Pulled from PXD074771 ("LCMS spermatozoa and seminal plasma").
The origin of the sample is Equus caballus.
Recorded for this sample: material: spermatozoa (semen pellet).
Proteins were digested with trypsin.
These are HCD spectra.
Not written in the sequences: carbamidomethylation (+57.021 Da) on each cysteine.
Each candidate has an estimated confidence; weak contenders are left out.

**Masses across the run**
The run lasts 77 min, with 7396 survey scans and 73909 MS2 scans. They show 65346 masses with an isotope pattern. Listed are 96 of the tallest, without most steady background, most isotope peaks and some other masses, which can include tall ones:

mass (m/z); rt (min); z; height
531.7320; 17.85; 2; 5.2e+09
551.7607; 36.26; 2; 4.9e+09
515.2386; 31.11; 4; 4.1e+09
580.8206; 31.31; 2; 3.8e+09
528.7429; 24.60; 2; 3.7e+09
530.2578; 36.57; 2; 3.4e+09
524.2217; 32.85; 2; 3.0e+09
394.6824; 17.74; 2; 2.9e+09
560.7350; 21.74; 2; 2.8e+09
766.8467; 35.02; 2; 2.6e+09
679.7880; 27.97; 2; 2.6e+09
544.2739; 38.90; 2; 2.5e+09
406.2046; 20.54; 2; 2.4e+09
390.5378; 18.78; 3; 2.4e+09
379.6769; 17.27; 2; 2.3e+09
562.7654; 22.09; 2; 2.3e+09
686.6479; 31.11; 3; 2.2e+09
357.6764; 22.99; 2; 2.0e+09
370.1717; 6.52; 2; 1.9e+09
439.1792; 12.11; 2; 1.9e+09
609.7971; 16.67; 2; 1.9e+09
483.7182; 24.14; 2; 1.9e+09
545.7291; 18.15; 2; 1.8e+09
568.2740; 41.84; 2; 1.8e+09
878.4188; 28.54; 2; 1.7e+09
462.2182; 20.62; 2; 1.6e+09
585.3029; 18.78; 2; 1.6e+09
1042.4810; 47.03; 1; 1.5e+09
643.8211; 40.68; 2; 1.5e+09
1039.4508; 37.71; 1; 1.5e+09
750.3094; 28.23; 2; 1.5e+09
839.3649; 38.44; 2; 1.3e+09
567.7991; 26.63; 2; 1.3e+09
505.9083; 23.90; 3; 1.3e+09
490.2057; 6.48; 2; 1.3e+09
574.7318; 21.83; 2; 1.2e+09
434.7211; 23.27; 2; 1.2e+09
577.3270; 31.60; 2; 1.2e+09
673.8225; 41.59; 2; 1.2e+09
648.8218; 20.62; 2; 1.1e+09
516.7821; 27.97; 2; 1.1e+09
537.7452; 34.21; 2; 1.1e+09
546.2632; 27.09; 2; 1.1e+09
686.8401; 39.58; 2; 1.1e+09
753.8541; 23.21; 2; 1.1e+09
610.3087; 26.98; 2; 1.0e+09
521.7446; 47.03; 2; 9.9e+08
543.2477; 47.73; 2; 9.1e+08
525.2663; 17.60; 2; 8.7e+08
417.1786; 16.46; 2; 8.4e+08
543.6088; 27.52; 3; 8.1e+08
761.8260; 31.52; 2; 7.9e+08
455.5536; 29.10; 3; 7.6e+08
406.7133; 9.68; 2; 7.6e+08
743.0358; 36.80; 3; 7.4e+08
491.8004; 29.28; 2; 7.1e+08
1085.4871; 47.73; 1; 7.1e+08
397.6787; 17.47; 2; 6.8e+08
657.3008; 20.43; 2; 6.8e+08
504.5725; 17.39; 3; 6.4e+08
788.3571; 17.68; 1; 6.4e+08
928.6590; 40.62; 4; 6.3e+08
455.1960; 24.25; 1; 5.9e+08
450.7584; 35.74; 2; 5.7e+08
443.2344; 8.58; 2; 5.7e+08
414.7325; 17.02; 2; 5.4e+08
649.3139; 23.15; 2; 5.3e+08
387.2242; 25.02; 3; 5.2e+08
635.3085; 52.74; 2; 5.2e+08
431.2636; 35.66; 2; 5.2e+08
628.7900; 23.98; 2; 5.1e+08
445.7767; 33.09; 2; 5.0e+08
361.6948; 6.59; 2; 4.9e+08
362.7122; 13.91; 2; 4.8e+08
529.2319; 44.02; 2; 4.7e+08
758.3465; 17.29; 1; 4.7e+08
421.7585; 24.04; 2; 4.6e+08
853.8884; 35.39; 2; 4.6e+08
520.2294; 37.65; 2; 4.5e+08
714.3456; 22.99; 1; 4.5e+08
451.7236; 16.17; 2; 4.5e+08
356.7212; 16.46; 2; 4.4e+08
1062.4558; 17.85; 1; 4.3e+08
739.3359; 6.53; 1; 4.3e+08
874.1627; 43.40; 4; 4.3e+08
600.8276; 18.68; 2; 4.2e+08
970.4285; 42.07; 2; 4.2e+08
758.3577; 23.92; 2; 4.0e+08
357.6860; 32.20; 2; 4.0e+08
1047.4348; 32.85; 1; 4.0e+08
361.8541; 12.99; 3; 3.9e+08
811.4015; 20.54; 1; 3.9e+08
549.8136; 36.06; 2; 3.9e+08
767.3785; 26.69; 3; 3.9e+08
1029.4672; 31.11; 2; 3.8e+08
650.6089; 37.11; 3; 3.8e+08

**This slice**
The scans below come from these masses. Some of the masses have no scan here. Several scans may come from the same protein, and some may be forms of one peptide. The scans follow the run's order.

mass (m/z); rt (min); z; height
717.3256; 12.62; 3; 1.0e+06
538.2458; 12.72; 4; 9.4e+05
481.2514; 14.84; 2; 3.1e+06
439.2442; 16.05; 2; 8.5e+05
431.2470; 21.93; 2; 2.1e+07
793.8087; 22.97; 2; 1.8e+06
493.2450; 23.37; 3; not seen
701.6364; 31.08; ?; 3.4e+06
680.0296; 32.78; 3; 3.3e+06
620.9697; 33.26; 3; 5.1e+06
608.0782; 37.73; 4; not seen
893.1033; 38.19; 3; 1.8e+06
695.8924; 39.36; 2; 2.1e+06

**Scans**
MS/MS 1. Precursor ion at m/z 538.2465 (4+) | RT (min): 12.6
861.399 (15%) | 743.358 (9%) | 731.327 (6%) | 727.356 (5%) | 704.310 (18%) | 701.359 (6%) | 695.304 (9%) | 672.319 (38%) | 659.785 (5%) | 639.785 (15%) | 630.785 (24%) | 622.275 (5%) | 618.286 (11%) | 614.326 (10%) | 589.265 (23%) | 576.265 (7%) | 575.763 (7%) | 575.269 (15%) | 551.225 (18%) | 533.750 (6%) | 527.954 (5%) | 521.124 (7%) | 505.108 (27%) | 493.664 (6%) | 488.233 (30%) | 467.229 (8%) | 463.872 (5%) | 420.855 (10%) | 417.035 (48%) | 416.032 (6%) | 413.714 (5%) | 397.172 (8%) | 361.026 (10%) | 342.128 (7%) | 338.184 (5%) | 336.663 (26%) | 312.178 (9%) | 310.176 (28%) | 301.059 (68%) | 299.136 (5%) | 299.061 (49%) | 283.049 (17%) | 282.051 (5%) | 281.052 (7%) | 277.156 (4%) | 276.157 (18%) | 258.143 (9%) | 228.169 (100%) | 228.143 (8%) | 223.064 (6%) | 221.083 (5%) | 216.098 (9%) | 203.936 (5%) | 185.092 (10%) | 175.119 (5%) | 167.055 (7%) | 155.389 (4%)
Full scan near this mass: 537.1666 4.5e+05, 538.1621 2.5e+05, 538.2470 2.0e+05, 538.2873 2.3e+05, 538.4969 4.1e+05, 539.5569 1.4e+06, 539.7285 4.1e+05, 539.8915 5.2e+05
Ions assigned:
y2 +EK: 276.157
y4 +PD: 488.233
y5 +S: 575.269
y6 +P: 672.319
y6++: 336.663
y7 +A: 743.358
b3 +VTH: 338.184
b4 +E: 467.229
b11++: 589.265
b12++ +T: 639.785
b13++ +E: 704.310
y2-H2O: 258.143
b12-H2O++: 630.785
b13-H2O++: 695.304
b14-NH3++: 731.327
parent-H2O++++: 533.750
int(PDE): 342.128
int(PSPD): 397.172
Putative peptide: VTHETSAHEGQTEAPSPDEK
Probability correct: 0.90

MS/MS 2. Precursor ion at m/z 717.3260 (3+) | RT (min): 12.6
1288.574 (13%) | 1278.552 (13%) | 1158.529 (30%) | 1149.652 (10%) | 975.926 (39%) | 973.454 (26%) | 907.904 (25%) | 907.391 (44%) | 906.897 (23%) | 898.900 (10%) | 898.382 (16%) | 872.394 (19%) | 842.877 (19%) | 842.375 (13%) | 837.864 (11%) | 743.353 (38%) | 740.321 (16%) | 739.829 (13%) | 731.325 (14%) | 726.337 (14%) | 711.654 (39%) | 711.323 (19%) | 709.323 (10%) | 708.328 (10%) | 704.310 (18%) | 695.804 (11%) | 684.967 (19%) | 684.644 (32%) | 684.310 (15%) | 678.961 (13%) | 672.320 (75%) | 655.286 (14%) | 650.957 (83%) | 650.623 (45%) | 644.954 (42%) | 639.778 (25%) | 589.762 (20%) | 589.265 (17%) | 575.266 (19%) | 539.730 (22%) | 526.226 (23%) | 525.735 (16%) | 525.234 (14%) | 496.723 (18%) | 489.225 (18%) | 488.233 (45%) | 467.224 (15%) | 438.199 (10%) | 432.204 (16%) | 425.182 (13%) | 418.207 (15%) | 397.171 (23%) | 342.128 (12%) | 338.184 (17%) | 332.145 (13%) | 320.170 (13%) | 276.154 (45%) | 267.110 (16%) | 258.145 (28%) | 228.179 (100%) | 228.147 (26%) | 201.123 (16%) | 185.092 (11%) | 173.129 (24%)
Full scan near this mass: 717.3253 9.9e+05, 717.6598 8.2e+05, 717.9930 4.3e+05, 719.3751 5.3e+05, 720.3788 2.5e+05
Same neutral mass as scan 1, in a different charge state and at about the same time. Recurring here: that scan's b4, b11++, b13++, y2, y4, y5, y6 and y7.
Ions assigned:
y2 +EK: 276.154
y4 +PD: 488.233
y5 +S: 575.266
y6 +P: 672.320
y7 +A: 743.353
y8 +E: 872.394
y9 +T: 973.454
y11 +GQ: 1158.529
y16++: 842.375
y17++ +E: 906.897
y18+++ +H: 650.623
b2 +VT: 201.123
b3 +H: 338.184
b4 +E: 467.224
b7 +TSA: 726.337
b8++ +H: 432.204
b9++ +E: 496.723
b10++ +G: 525.234
b11++ +Q: 589.265
b12 +T: 1278.552
b13++ +E: 704.310
b14++ +A: 739.829
y2-H2O: 258.145
y6-NH3: 655.286
y17-NH3++: 898.382
b3-H2O: 320.170
b7-H2O: 708.328
b13-NH3++: 695.804
a2: 173.129
parent-H2O+++: 711.323
parent-NH3+++: 711.654
int(PS): 185.092
int(HE): 267.110
int(PDE): 342.128
int(PSPD): 397.171
b10++ 13C: 525.735
b11++ 13C: 589.762
y18+++ 13C: 650.957
y16++ 13C: 842.877
y17++ 13C: 907.391
Putative peptide: VTHETSAHEGQTEAPSPDEK
Probability correct: 0.99

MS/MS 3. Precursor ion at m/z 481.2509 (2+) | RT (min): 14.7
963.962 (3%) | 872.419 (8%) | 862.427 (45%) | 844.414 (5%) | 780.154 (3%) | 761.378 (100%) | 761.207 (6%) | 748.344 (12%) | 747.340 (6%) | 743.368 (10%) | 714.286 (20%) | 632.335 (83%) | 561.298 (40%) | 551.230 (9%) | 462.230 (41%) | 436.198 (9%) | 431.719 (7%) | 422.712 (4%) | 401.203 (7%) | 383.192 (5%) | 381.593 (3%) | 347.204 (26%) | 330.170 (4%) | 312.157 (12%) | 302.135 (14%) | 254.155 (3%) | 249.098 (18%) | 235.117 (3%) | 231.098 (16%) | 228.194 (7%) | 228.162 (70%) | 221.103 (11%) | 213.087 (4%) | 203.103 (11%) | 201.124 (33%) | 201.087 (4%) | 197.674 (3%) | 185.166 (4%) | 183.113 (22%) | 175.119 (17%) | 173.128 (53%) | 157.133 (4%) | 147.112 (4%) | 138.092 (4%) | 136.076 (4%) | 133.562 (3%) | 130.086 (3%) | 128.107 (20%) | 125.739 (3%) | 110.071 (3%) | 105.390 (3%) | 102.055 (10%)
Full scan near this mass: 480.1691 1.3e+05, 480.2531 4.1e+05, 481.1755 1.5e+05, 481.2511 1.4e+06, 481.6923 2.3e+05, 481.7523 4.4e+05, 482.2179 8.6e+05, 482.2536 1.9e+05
Ions assigned:
y1 +R: 175.119
y3 +AT: 347.204
y4 +D: 462.230
y5 +V: 561.298
y6 +A: 632.335
y7 +E: 761.378
y8 +T: 862.427
y8++: 431.719
b2 +VT: 201.124
b3 +E: 330.170
b4 +A: 401.203
y7-H2O: 743.368
y8-H2O: 844.414
y8-H2O++: 422.712
b2-H2O: 183.113
b3-H2O: 312.157
b4-H2O: 383.192
a2: 173.128
int(EA): 201.087
int(TE-CO): 203.103
int(TE-H2O): 213.087
int(TE): 231.098
int(TEA): 302.135
imm E: 102.055
Putative peptide: VTEAVDATR
Probability correct: 0.99

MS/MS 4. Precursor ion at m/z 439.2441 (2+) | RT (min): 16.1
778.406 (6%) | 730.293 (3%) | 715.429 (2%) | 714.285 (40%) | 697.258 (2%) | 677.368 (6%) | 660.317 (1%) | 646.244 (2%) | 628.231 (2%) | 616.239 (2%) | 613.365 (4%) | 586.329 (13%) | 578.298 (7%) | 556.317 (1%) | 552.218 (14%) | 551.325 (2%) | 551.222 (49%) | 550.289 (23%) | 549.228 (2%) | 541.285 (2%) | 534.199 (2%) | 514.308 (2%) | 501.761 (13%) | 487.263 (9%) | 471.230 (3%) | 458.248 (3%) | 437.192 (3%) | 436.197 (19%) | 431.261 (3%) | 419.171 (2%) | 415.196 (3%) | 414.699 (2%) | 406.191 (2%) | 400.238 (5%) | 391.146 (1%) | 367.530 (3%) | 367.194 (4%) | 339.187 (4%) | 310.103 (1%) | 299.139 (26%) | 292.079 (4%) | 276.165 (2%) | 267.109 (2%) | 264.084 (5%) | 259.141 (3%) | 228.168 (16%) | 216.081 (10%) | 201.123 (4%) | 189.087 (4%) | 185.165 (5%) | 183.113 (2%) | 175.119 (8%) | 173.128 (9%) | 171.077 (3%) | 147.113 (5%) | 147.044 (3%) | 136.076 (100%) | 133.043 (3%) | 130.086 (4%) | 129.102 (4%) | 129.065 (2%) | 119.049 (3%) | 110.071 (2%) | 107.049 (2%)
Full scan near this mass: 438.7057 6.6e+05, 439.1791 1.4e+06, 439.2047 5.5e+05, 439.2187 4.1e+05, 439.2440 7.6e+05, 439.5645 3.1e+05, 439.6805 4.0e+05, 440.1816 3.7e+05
Ions assigned:
y1 +K: 147.113
y4 +GNI: 431.261
y5 +M[Oxidation]: 578.298
y6 +V: 677.368
y6++: 339.187
y7 +T: 778.406
b2 +VT: 201.123
y1-H2O: 129.102
y1-NH3: 130.086
y6-CH4SO: 613.365
b2-H2O: 183.113
a2: 173.128
Putative peptide: VTVM[Oxidation]GNIK
Probability correct: 0.90

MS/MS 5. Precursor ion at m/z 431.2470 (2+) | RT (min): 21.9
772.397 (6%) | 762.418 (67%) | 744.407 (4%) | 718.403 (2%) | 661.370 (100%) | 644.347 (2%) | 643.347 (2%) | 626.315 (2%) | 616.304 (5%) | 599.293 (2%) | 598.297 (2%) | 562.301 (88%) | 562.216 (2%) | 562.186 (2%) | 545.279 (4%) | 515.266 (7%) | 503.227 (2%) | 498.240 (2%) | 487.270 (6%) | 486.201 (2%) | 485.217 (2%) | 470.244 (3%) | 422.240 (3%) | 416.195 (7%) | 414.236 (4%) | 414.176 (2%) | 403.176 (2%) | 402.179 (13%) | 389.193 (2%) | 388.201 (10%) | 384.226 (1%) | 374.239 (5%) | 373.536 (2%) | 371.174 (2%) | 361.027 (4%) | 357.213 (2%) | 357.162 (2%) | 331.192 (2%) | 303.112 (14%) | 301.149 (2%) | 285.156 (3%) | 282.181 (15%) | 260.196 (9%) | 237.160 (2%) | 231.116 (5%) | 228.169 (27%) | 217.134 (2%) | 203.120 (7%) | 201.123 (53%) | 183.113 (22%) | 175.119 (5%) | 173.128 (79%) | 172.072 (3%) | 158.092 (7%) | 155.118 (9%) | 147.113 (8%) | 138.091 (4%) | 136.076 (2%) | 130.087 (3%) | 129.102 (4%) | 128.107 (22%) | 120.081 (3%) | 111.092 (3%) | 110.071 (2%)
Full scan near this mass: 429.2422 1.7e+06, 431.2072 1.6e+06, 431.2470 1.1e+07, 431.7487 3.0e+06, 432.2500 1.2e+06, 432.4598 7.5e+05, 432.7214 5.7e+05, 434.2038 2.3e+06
Against scan 4, this peptide measures about 15.99 Da lighter. Recurring here: that scan's b2 and y1. Shifted by that mass, divided by the ion's charge: that scan's y5 to 562.301, y6 to 661.370, y6++ to 331.192, y7 to 762.418.
Ions assigned:
y1 +K: 147.113
y2 +I: 260.196
y3 +N: 374.239
y5 +MG: 562.301
y6 +V: 661.370
y6++: 331.192
y7 +T: 762.418
b2 +VT: 201.123
y1-H2O: 129.102
y1-NH3: 130.087
y3-NH3: 357.213
y4-NH3: 414.236
y5-NH3: 545.279
y6-NH3: 644.347
y7-H2O: 744.407
b2-H2O: 183.113
b3-H2O: 282.181
b5-H2O: 470.244
a2: 173.128
parent-H2O++: 422.240
int(GN): 172.072
int(VM-CO): 203.120
int(VM): 231.116
int(GNI): 285.156
int(MGN): 303.112
int(VMGN): 402.179
int(MGNI): 416.195
Putative peptide: VTVMGNIK
Probability correct: 0.99

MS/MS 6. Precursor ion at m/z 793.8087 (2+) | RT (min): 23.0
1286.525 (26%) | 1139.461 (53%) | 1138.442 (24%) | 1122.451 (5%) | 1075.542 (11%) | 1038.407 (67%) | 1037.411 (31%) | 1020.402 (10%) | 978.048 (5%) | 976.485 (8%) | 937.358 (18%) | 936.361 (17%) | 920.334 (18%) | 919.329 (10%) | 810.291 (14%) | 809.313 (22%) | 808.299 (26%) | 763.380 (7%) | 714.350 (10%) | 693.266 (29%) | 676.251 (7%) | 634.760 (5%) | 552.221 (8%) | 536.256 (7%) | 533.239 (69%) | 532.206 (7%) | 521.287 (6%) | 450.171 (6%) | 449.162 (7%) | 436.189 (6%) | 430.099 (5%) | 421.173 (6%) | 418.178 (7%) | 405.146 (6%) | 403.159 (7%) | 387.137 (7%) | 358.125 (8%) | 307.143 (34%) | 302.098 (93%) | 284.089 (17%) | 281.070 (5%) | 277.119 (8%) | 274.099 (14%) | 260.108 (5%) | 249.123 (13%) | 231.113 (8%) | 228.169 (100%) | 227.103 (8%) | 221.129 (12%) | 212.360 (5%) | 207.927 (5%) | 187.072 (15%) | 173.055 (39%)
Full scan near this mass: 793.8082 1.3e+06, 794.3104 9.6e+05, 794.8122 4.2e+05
Ions assigned:
y2 +CK: 307.143
y3 +E: 436.189
y4 +P: 533.239
y5 +C: 693.266
y6 +D: 808.299
y7 +Q: 936.361
y8 +T: 1037.411
y9 +T: 1138.442
b2 +DG: 173.055
b3 +E: 302.098
b4 +F: 449.162
y3-H2O: 418.178
y5-NH3: 676.251
y7-NH3: 919.329
y10-NH3++: 634.760
b3-H2O: 284.089
b5-H2O: 532.206
a3: 274.099
a4: 421.173
int(GE): 187.072
int(FT-CO): 221.129
int(PE): 227.103
int(FT-H2O): 231.113
int(FT): 249.123
int(EF): 277.119
y7 13C: 937.358
Putative peptide: DGEFTTQDCPECK
Probability correct: 0.99

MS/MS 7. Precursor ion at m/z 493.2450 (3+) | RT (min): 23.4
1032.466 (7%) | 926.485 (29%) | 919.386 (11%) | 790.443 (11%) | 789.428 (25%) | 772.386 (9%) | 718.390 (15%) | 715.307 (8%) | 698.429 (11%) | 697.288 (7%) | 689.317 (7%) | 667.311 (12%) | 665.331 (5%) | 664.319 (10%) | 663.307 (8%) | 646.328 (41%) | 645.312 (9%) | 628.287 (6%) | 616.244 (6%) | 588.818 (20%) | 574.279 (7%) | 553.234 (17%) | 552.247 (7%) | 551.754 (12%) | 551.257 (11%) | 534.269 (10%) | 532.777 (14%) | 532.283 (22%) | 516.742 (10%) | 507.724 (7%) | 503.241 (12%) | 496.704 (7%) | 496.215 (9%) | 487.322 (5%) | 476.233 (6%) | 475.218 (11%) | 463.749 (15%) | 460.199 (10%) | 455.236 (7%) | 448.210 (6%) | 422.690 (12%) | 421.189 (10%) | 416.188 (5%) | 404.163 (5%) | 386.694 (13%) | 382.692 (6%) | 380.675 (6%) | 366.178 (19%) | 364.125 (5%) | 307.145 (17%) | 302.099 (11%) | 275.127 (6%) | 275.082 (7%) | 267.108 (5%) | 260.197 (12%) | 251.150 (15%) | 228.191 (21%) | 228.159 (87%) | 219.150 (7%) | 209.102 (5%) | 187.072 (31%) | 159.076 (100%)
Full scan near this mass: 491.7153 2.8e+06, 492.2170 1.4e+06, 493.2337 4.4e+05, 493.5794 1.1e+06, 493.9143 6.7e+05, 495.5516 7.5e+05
Ions assigned:
y2 +IK: 260.197
y4 +NI: 487.322
y6 +AC: 718.390
y7 +A: 789.428
y8 +H: 926.485
y8++: 463.749
y9++ +H: 532.283
y10++ +L: 588.818
y11++ +D: 646.328
b2 +DA: 187.072
b3 +D: 302.099
b5 +LH: 552.247
b7++ +HA: 380.675
b8++ +A: 416.188
b9++ +C: 496.215
b10++ +N: 553.234
y8-NH3++: 455.236
a2: 159.076
int(HA): 209.102
int(LH): 251.150
int(CN): 275.082
int(HH): 275.127
int(DLH): 366.178
int(DLHH): 503.241
Putative peptide: DADLHHAACNIIK
Probability correct: 0.99

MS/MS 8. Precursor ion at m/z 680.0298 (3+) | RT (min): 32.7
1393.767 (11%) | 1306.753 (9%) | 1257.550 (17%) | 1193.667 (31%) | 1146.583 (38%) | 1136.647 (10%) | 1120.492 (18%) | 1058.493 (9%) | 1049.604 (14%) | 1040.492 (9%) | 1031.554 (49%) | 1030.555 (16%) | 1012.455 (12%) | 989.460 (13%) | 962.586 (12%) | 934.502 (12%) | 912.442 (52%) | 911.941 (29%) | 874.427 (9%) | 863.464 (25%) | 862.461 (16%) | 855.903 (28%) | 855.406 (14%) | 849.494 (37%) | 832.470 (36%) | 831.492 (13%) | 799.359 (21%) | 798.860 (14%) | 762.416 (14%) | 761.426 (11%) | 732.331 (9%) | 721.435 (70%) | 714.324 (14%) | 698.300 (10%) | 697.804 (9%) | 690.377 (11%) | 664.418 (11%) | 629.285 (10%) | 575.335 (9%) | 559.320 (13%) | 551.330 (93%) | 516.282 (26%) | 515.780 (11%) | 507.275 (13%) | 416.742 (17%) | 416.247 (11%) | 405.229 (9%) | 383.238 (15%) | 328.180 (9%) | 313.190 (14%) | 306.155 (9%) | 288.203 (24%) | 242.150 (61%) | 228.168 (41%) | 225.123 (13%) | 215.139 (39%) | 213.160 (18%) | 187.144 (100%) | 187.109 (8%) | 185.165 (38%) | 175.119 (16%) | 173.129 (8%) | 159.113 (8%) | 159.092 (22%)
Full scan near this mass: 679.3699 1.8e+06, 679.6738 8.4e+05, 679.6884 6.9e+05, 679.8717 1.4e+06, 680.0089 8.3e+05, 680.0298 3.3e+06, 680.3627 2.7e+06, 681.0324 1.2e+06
Ions assigned:
y3 +HVK: 383.238
y5 +PA: 551.330
y6 +L: 664.418
y7 +G: 721.435
y8 +Q: 849.494
y9 +I: 962.586
y10 +S: 1049.604
y11 +S: 1136.647
y12 +G: 1193.667
y13 +L: 1306.753
y14 +S: 1393.767
y17++ +TCA: 863.464
b2 +LQ: 242.150
b3 +A: 313.190
b7: 732.331
b10 +LGS: 989.460
y2-H2O: 228.168
y8-NH3: 832.470
y8-NH3++: 416.742
b2-NH3: 225.123
b7-H2O: 714.324
b11-H2O: 1058.493
int(PAH): 306.155
Putative peptide: LQATCASLGSSIQGLPAHVK
Probability correct: 0.99
Likely interfering peptide: TILLTTHHMDEADVLGDR, charge 3, m/z 679.67; its peaks: y1 175.119, b2 215.139, y5 559.320, y8 874.427, y10 1120.492, y11 1257.550

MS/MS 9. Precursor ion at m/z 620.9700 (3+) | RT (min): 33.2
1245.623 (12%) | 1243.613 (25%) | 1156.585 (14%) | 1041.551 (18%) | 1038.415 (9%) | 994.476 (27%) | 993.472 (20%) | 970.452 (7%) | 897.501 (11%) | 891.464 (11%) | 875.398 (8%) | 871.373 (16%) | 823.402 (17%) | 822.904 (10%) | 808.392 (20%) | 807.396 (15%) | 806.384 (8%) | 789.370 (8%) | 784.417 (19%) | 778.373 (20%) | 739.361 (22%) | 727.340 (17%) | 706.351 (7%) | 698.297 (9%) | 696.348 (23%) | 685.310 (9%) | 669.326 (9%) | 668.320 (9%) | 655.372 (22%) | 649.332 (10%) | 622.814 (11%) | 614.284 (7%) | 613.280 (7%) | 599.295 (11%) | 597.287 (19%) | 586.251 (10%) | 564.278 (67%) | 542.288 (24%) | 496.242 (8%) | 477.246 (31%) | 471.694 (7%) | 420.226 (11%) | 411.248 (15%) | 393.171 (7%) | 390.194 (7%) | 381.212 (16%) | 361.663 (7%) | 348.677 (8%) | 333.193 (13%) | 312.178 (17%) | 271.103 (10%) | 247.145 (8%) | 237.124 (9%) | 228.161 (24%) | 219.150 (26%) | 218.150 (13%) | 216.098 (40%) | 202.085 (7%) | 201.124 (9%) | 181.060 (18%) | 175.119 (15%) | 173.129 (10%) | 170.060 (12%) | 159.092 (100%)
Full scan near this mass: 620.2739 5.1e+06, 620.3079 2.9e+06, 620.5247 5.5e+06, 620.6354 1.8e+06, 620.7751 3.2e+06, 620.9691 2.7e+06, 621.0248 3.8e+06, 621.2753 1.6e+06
Ions assigned:
y1 +R: 175.119
y2 +H: 312.178
y3 +V: 411.248
y4 +M: 542.288
y5 +L: 655.372
y6 +E: 784.417
y7 +L: 897.501
y9 +GS: 1041.551
y10 +D: 1156.585
y11 +S: 1243.613
y16++: 822.904
b2 +SQ: 216.098
y16++ 13C: 823.402
Putative peptide: SQGGSSLSDGSLELMVHR with an M+1 precursor
Probability correct: 0.90

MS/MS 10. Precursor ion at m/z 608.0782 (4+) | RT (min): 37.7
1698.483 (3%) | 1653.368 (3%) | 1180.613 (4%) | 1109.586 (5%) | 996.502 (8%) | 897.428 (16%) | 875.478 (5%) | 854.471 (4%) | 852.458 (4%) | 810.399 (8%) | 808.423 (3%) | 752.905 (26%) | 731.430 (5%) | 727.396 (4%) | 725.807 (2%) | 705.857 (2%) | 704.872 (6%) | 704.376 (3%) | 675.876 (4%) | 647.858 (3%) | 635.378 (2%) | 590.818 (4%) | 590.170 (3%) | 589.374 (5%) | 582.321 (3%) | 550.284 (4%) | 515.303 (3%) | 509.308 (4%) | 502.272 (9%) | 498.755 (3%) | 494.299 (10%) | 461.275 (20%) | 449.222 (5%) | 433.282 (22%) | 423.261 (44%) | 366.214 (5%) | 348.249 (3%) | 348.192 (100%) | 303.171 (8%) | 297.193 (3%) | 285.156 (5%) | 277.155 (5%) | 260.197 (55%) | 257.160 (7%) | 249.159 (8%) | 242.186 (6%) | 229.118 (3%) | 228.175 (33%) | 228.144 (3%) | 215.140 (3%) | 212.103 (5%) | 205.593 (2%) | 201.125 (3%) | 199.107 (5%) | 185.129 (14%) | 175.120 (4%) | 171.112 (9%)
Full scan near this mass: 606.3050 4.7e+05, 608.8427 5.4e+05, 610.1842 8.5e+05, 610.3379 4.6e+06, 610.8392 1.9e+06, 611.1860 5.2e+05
Ions assigned:
y1 +R: 175.120
y4 +HTH: 550.284
y6 +PY: 810.399
y7 +S: 897.428
y7++: 449.222
y8 +V: 996.502
y8++: 498.755
y9 +L: 1109.586
y10 +A: 1180.613
y10++: 590.818
y12++ +GL: 675.876
y13++ +G: 704.376
y14++ +P: 752.905
y14+++: 502.272
b4: 285.156
b8: 727.396
b5-H2O: 366.214
a4: 257.160
int(PGG): 212.103
int(PGGLAL): 509.308
Putative peptide: GGGLVELTPTPGGLALVSPYHTHR
Probability correct: 0.99

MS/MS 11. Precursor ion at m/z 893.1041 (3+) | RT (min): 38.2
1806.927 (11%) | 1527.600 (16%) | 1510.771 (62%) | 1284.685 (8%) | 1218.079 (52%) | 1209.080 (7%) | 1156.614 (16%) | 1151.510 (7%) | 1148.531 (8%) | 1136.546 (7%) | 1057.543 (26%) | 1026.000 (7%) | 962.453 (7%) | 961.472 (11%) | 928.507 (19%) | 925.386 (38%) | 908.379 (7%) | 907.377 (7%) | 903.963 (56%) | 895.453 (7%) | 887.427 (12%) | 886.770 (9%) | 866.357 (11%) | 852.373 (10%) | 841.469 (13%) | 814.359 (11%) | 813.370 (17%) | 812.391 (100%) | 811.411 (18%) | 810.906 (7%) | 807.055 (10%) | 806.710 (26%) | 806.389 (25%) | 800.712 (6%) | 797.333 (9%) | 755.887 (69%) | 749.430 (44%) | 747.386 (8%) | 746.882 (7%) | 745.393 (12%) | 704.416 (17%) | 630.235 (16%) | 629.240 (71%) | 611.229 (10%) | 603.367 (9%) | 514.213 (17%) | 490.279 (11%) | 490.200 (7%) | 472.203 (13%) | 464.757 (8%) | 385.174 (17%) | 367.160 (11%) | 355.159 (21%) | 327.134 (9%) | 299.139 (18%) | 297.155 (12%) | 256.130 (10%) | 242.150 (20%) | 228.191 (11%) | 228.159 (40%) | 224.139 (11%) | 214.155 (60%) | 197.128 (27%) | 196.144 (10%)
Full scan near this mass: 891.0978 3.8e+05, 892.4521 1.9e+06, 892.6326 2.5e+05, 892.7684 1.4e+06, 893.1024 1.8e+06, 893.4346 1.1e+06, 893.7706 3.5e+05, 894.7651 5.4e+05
Ions assigned:
y4: 490.279
y5 +L: 603.367
y6 +T: 704.416
y7 +H: 841.469
y8 +S: 928.507
y8++: 464.757
y9 +E: 1057.543
y10 +V: 1156.614
y11 +Q: 1284.685
y13 +PE: 1510.771
y13++: 755.887
y16 +PAQ: 1806.927
y16++: 903.963
y17++ +D: 961.472
y18++ +E: 1026.000
y22++: 1218.079
y22+++: 812.391
b2 +QL: 242.150
y13-H2O++: 746.882
y13-NH3++: 747.386
y14-H2O++: 810.906
y14-NH3++: 811.411
y16-NH3++: 895.453
y22-H2O++: 1209.080
b2-H2O: 224.139
b8-H2O: 852.373
b11-H2O: 1148.531
a2: 214.155
parent-H2O+++: 886.770
int(PGT): 256.130
int(PAQ): 297.155
int(QPE): 355.159
int(PGTE): 385.174
int(PGTEE): 514.213
int(PGTEED): 629.240
Putative peptide: QLPGTEEDPAQPEQVESHTLAMLR with an M+1 precursor
Probability correct: 0.99

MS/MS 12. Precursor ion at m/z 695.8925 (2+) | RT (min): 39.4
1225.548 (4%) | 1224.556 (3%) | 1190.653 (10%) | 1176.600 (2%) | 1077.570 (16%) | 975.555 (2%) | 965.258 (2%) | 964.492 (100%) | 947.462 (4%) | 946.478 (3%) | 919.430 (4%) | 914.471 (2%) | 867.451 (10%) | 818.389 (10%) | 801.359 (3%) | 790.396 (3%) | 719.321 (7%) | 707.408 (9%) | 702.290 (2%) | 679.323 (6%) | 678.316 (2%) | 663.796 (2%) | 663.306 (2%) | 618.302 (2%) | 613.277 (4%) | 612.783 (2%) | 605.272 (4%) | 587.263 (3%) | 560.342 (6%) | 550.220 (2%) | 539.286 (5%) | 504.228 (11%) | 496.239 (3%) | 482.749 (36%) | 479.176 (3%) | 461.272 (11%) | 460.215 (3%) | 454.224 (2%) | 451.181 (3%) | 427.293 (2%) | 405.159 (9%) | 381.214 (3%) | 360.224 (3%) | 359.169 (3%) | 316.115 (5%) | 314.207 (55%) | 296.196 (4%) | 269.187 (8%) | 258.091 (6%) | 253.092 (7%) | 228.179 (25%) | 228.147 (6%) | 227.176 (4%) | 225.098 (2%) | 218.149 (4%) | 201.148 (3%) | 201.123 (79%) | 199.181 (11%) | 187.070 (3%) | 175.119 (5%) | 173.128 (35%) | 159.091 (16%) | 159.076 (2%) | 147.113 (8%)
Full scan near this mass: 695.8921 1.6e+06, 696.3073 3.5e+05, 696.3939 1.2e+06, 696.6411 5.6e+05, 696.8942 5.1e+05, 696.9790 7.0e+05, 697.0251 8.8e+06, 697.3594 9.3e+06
Ions assigned:
y1 +K: 147.113
y3 +NV: 360.224
y4 +T: 461.272
y5 +V: 560.342
y6 +F: 707.408
y8 +PC: 964.492
y8++: 482.749
y9 +I: 1077.570
y10 +I: 1190.653
b2 +TV: 201.123
b3 +I: 314.207
b4 +I: 427.293
y8-H2O: 946.478
y8-NH3: 947.462
b3-H2O: 296.196
a2: 173.128
int(II-CO): 199.181
int(II): 227.176
int(PC): 258.091
int(PCF): 405.159
int(PCFV): 504.228
int(PCFVT): 605.272
int(PCFVTN): 719.321
Putative peptide: TVIIPCFVTNVK
Probability correct: 0.99

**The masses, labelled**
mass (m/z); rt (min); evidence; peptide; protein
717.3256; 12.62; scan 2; VTHETSAHEGQTEAPSPDEK; Ubiquitin carboxyl-terminal hydrolase (A0A9R1SJZ0)
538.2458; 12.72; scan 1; VTHETSAHEGQTEAPSPDEK; Ubiquitin carboxyl-terminal hydrolase (A0A9R1SJZ0)
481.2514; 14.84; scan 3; VTEAVDATR; PLIN3
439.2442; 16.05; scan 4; VTVM[Oxidation]GNIK; CGA
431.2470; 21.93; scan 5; VTVMGNIK; CGA
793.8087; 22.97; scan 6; DGEFTTQDCPECK; CGA
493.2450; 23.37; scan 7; DADLHHAACNIIK; C2H1orf50
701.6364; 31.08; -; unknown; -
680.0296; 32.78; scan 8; LQATCASLGSSIQGLPAHVK; PLIN3
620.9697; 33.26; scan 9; SQGGSSLSDGSLELMVHR with an M+1 precursor; MAN2B1
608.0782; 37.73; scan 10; GGGLVELTPTPGGLALVSPYHTHR; C2H1orf50
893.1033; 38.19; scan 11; QLPGTEEDPAQPEQVESHTLAMLR with an M+1 precursor; PLIN3
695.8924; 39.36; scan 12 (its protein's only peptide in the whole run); TVIIPCFVTNVK; CD47 (rests on one peptide)

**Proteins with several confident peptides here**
- Scans 3, 8 and 11: 3 peptides of Perilipin 3 (PLIN3, A0A9L0SRM1). These scans cover residues 253-261, 414-437 and 443-462 of its 540 residues.
- Scans 4, 5 and 6: 2 peptides of Glycoprotein hormones alpha chain (CGA, P01220). These scans cover residues 27-39 and 96-103 of its 120 residues.
- Scans 7 and 10: 2 peptides of DUF2452 domain-containing protein (C2H1orf50, A0A9L0SD47). These scans cover residues 26-49 and 102-114 of its 199 residues.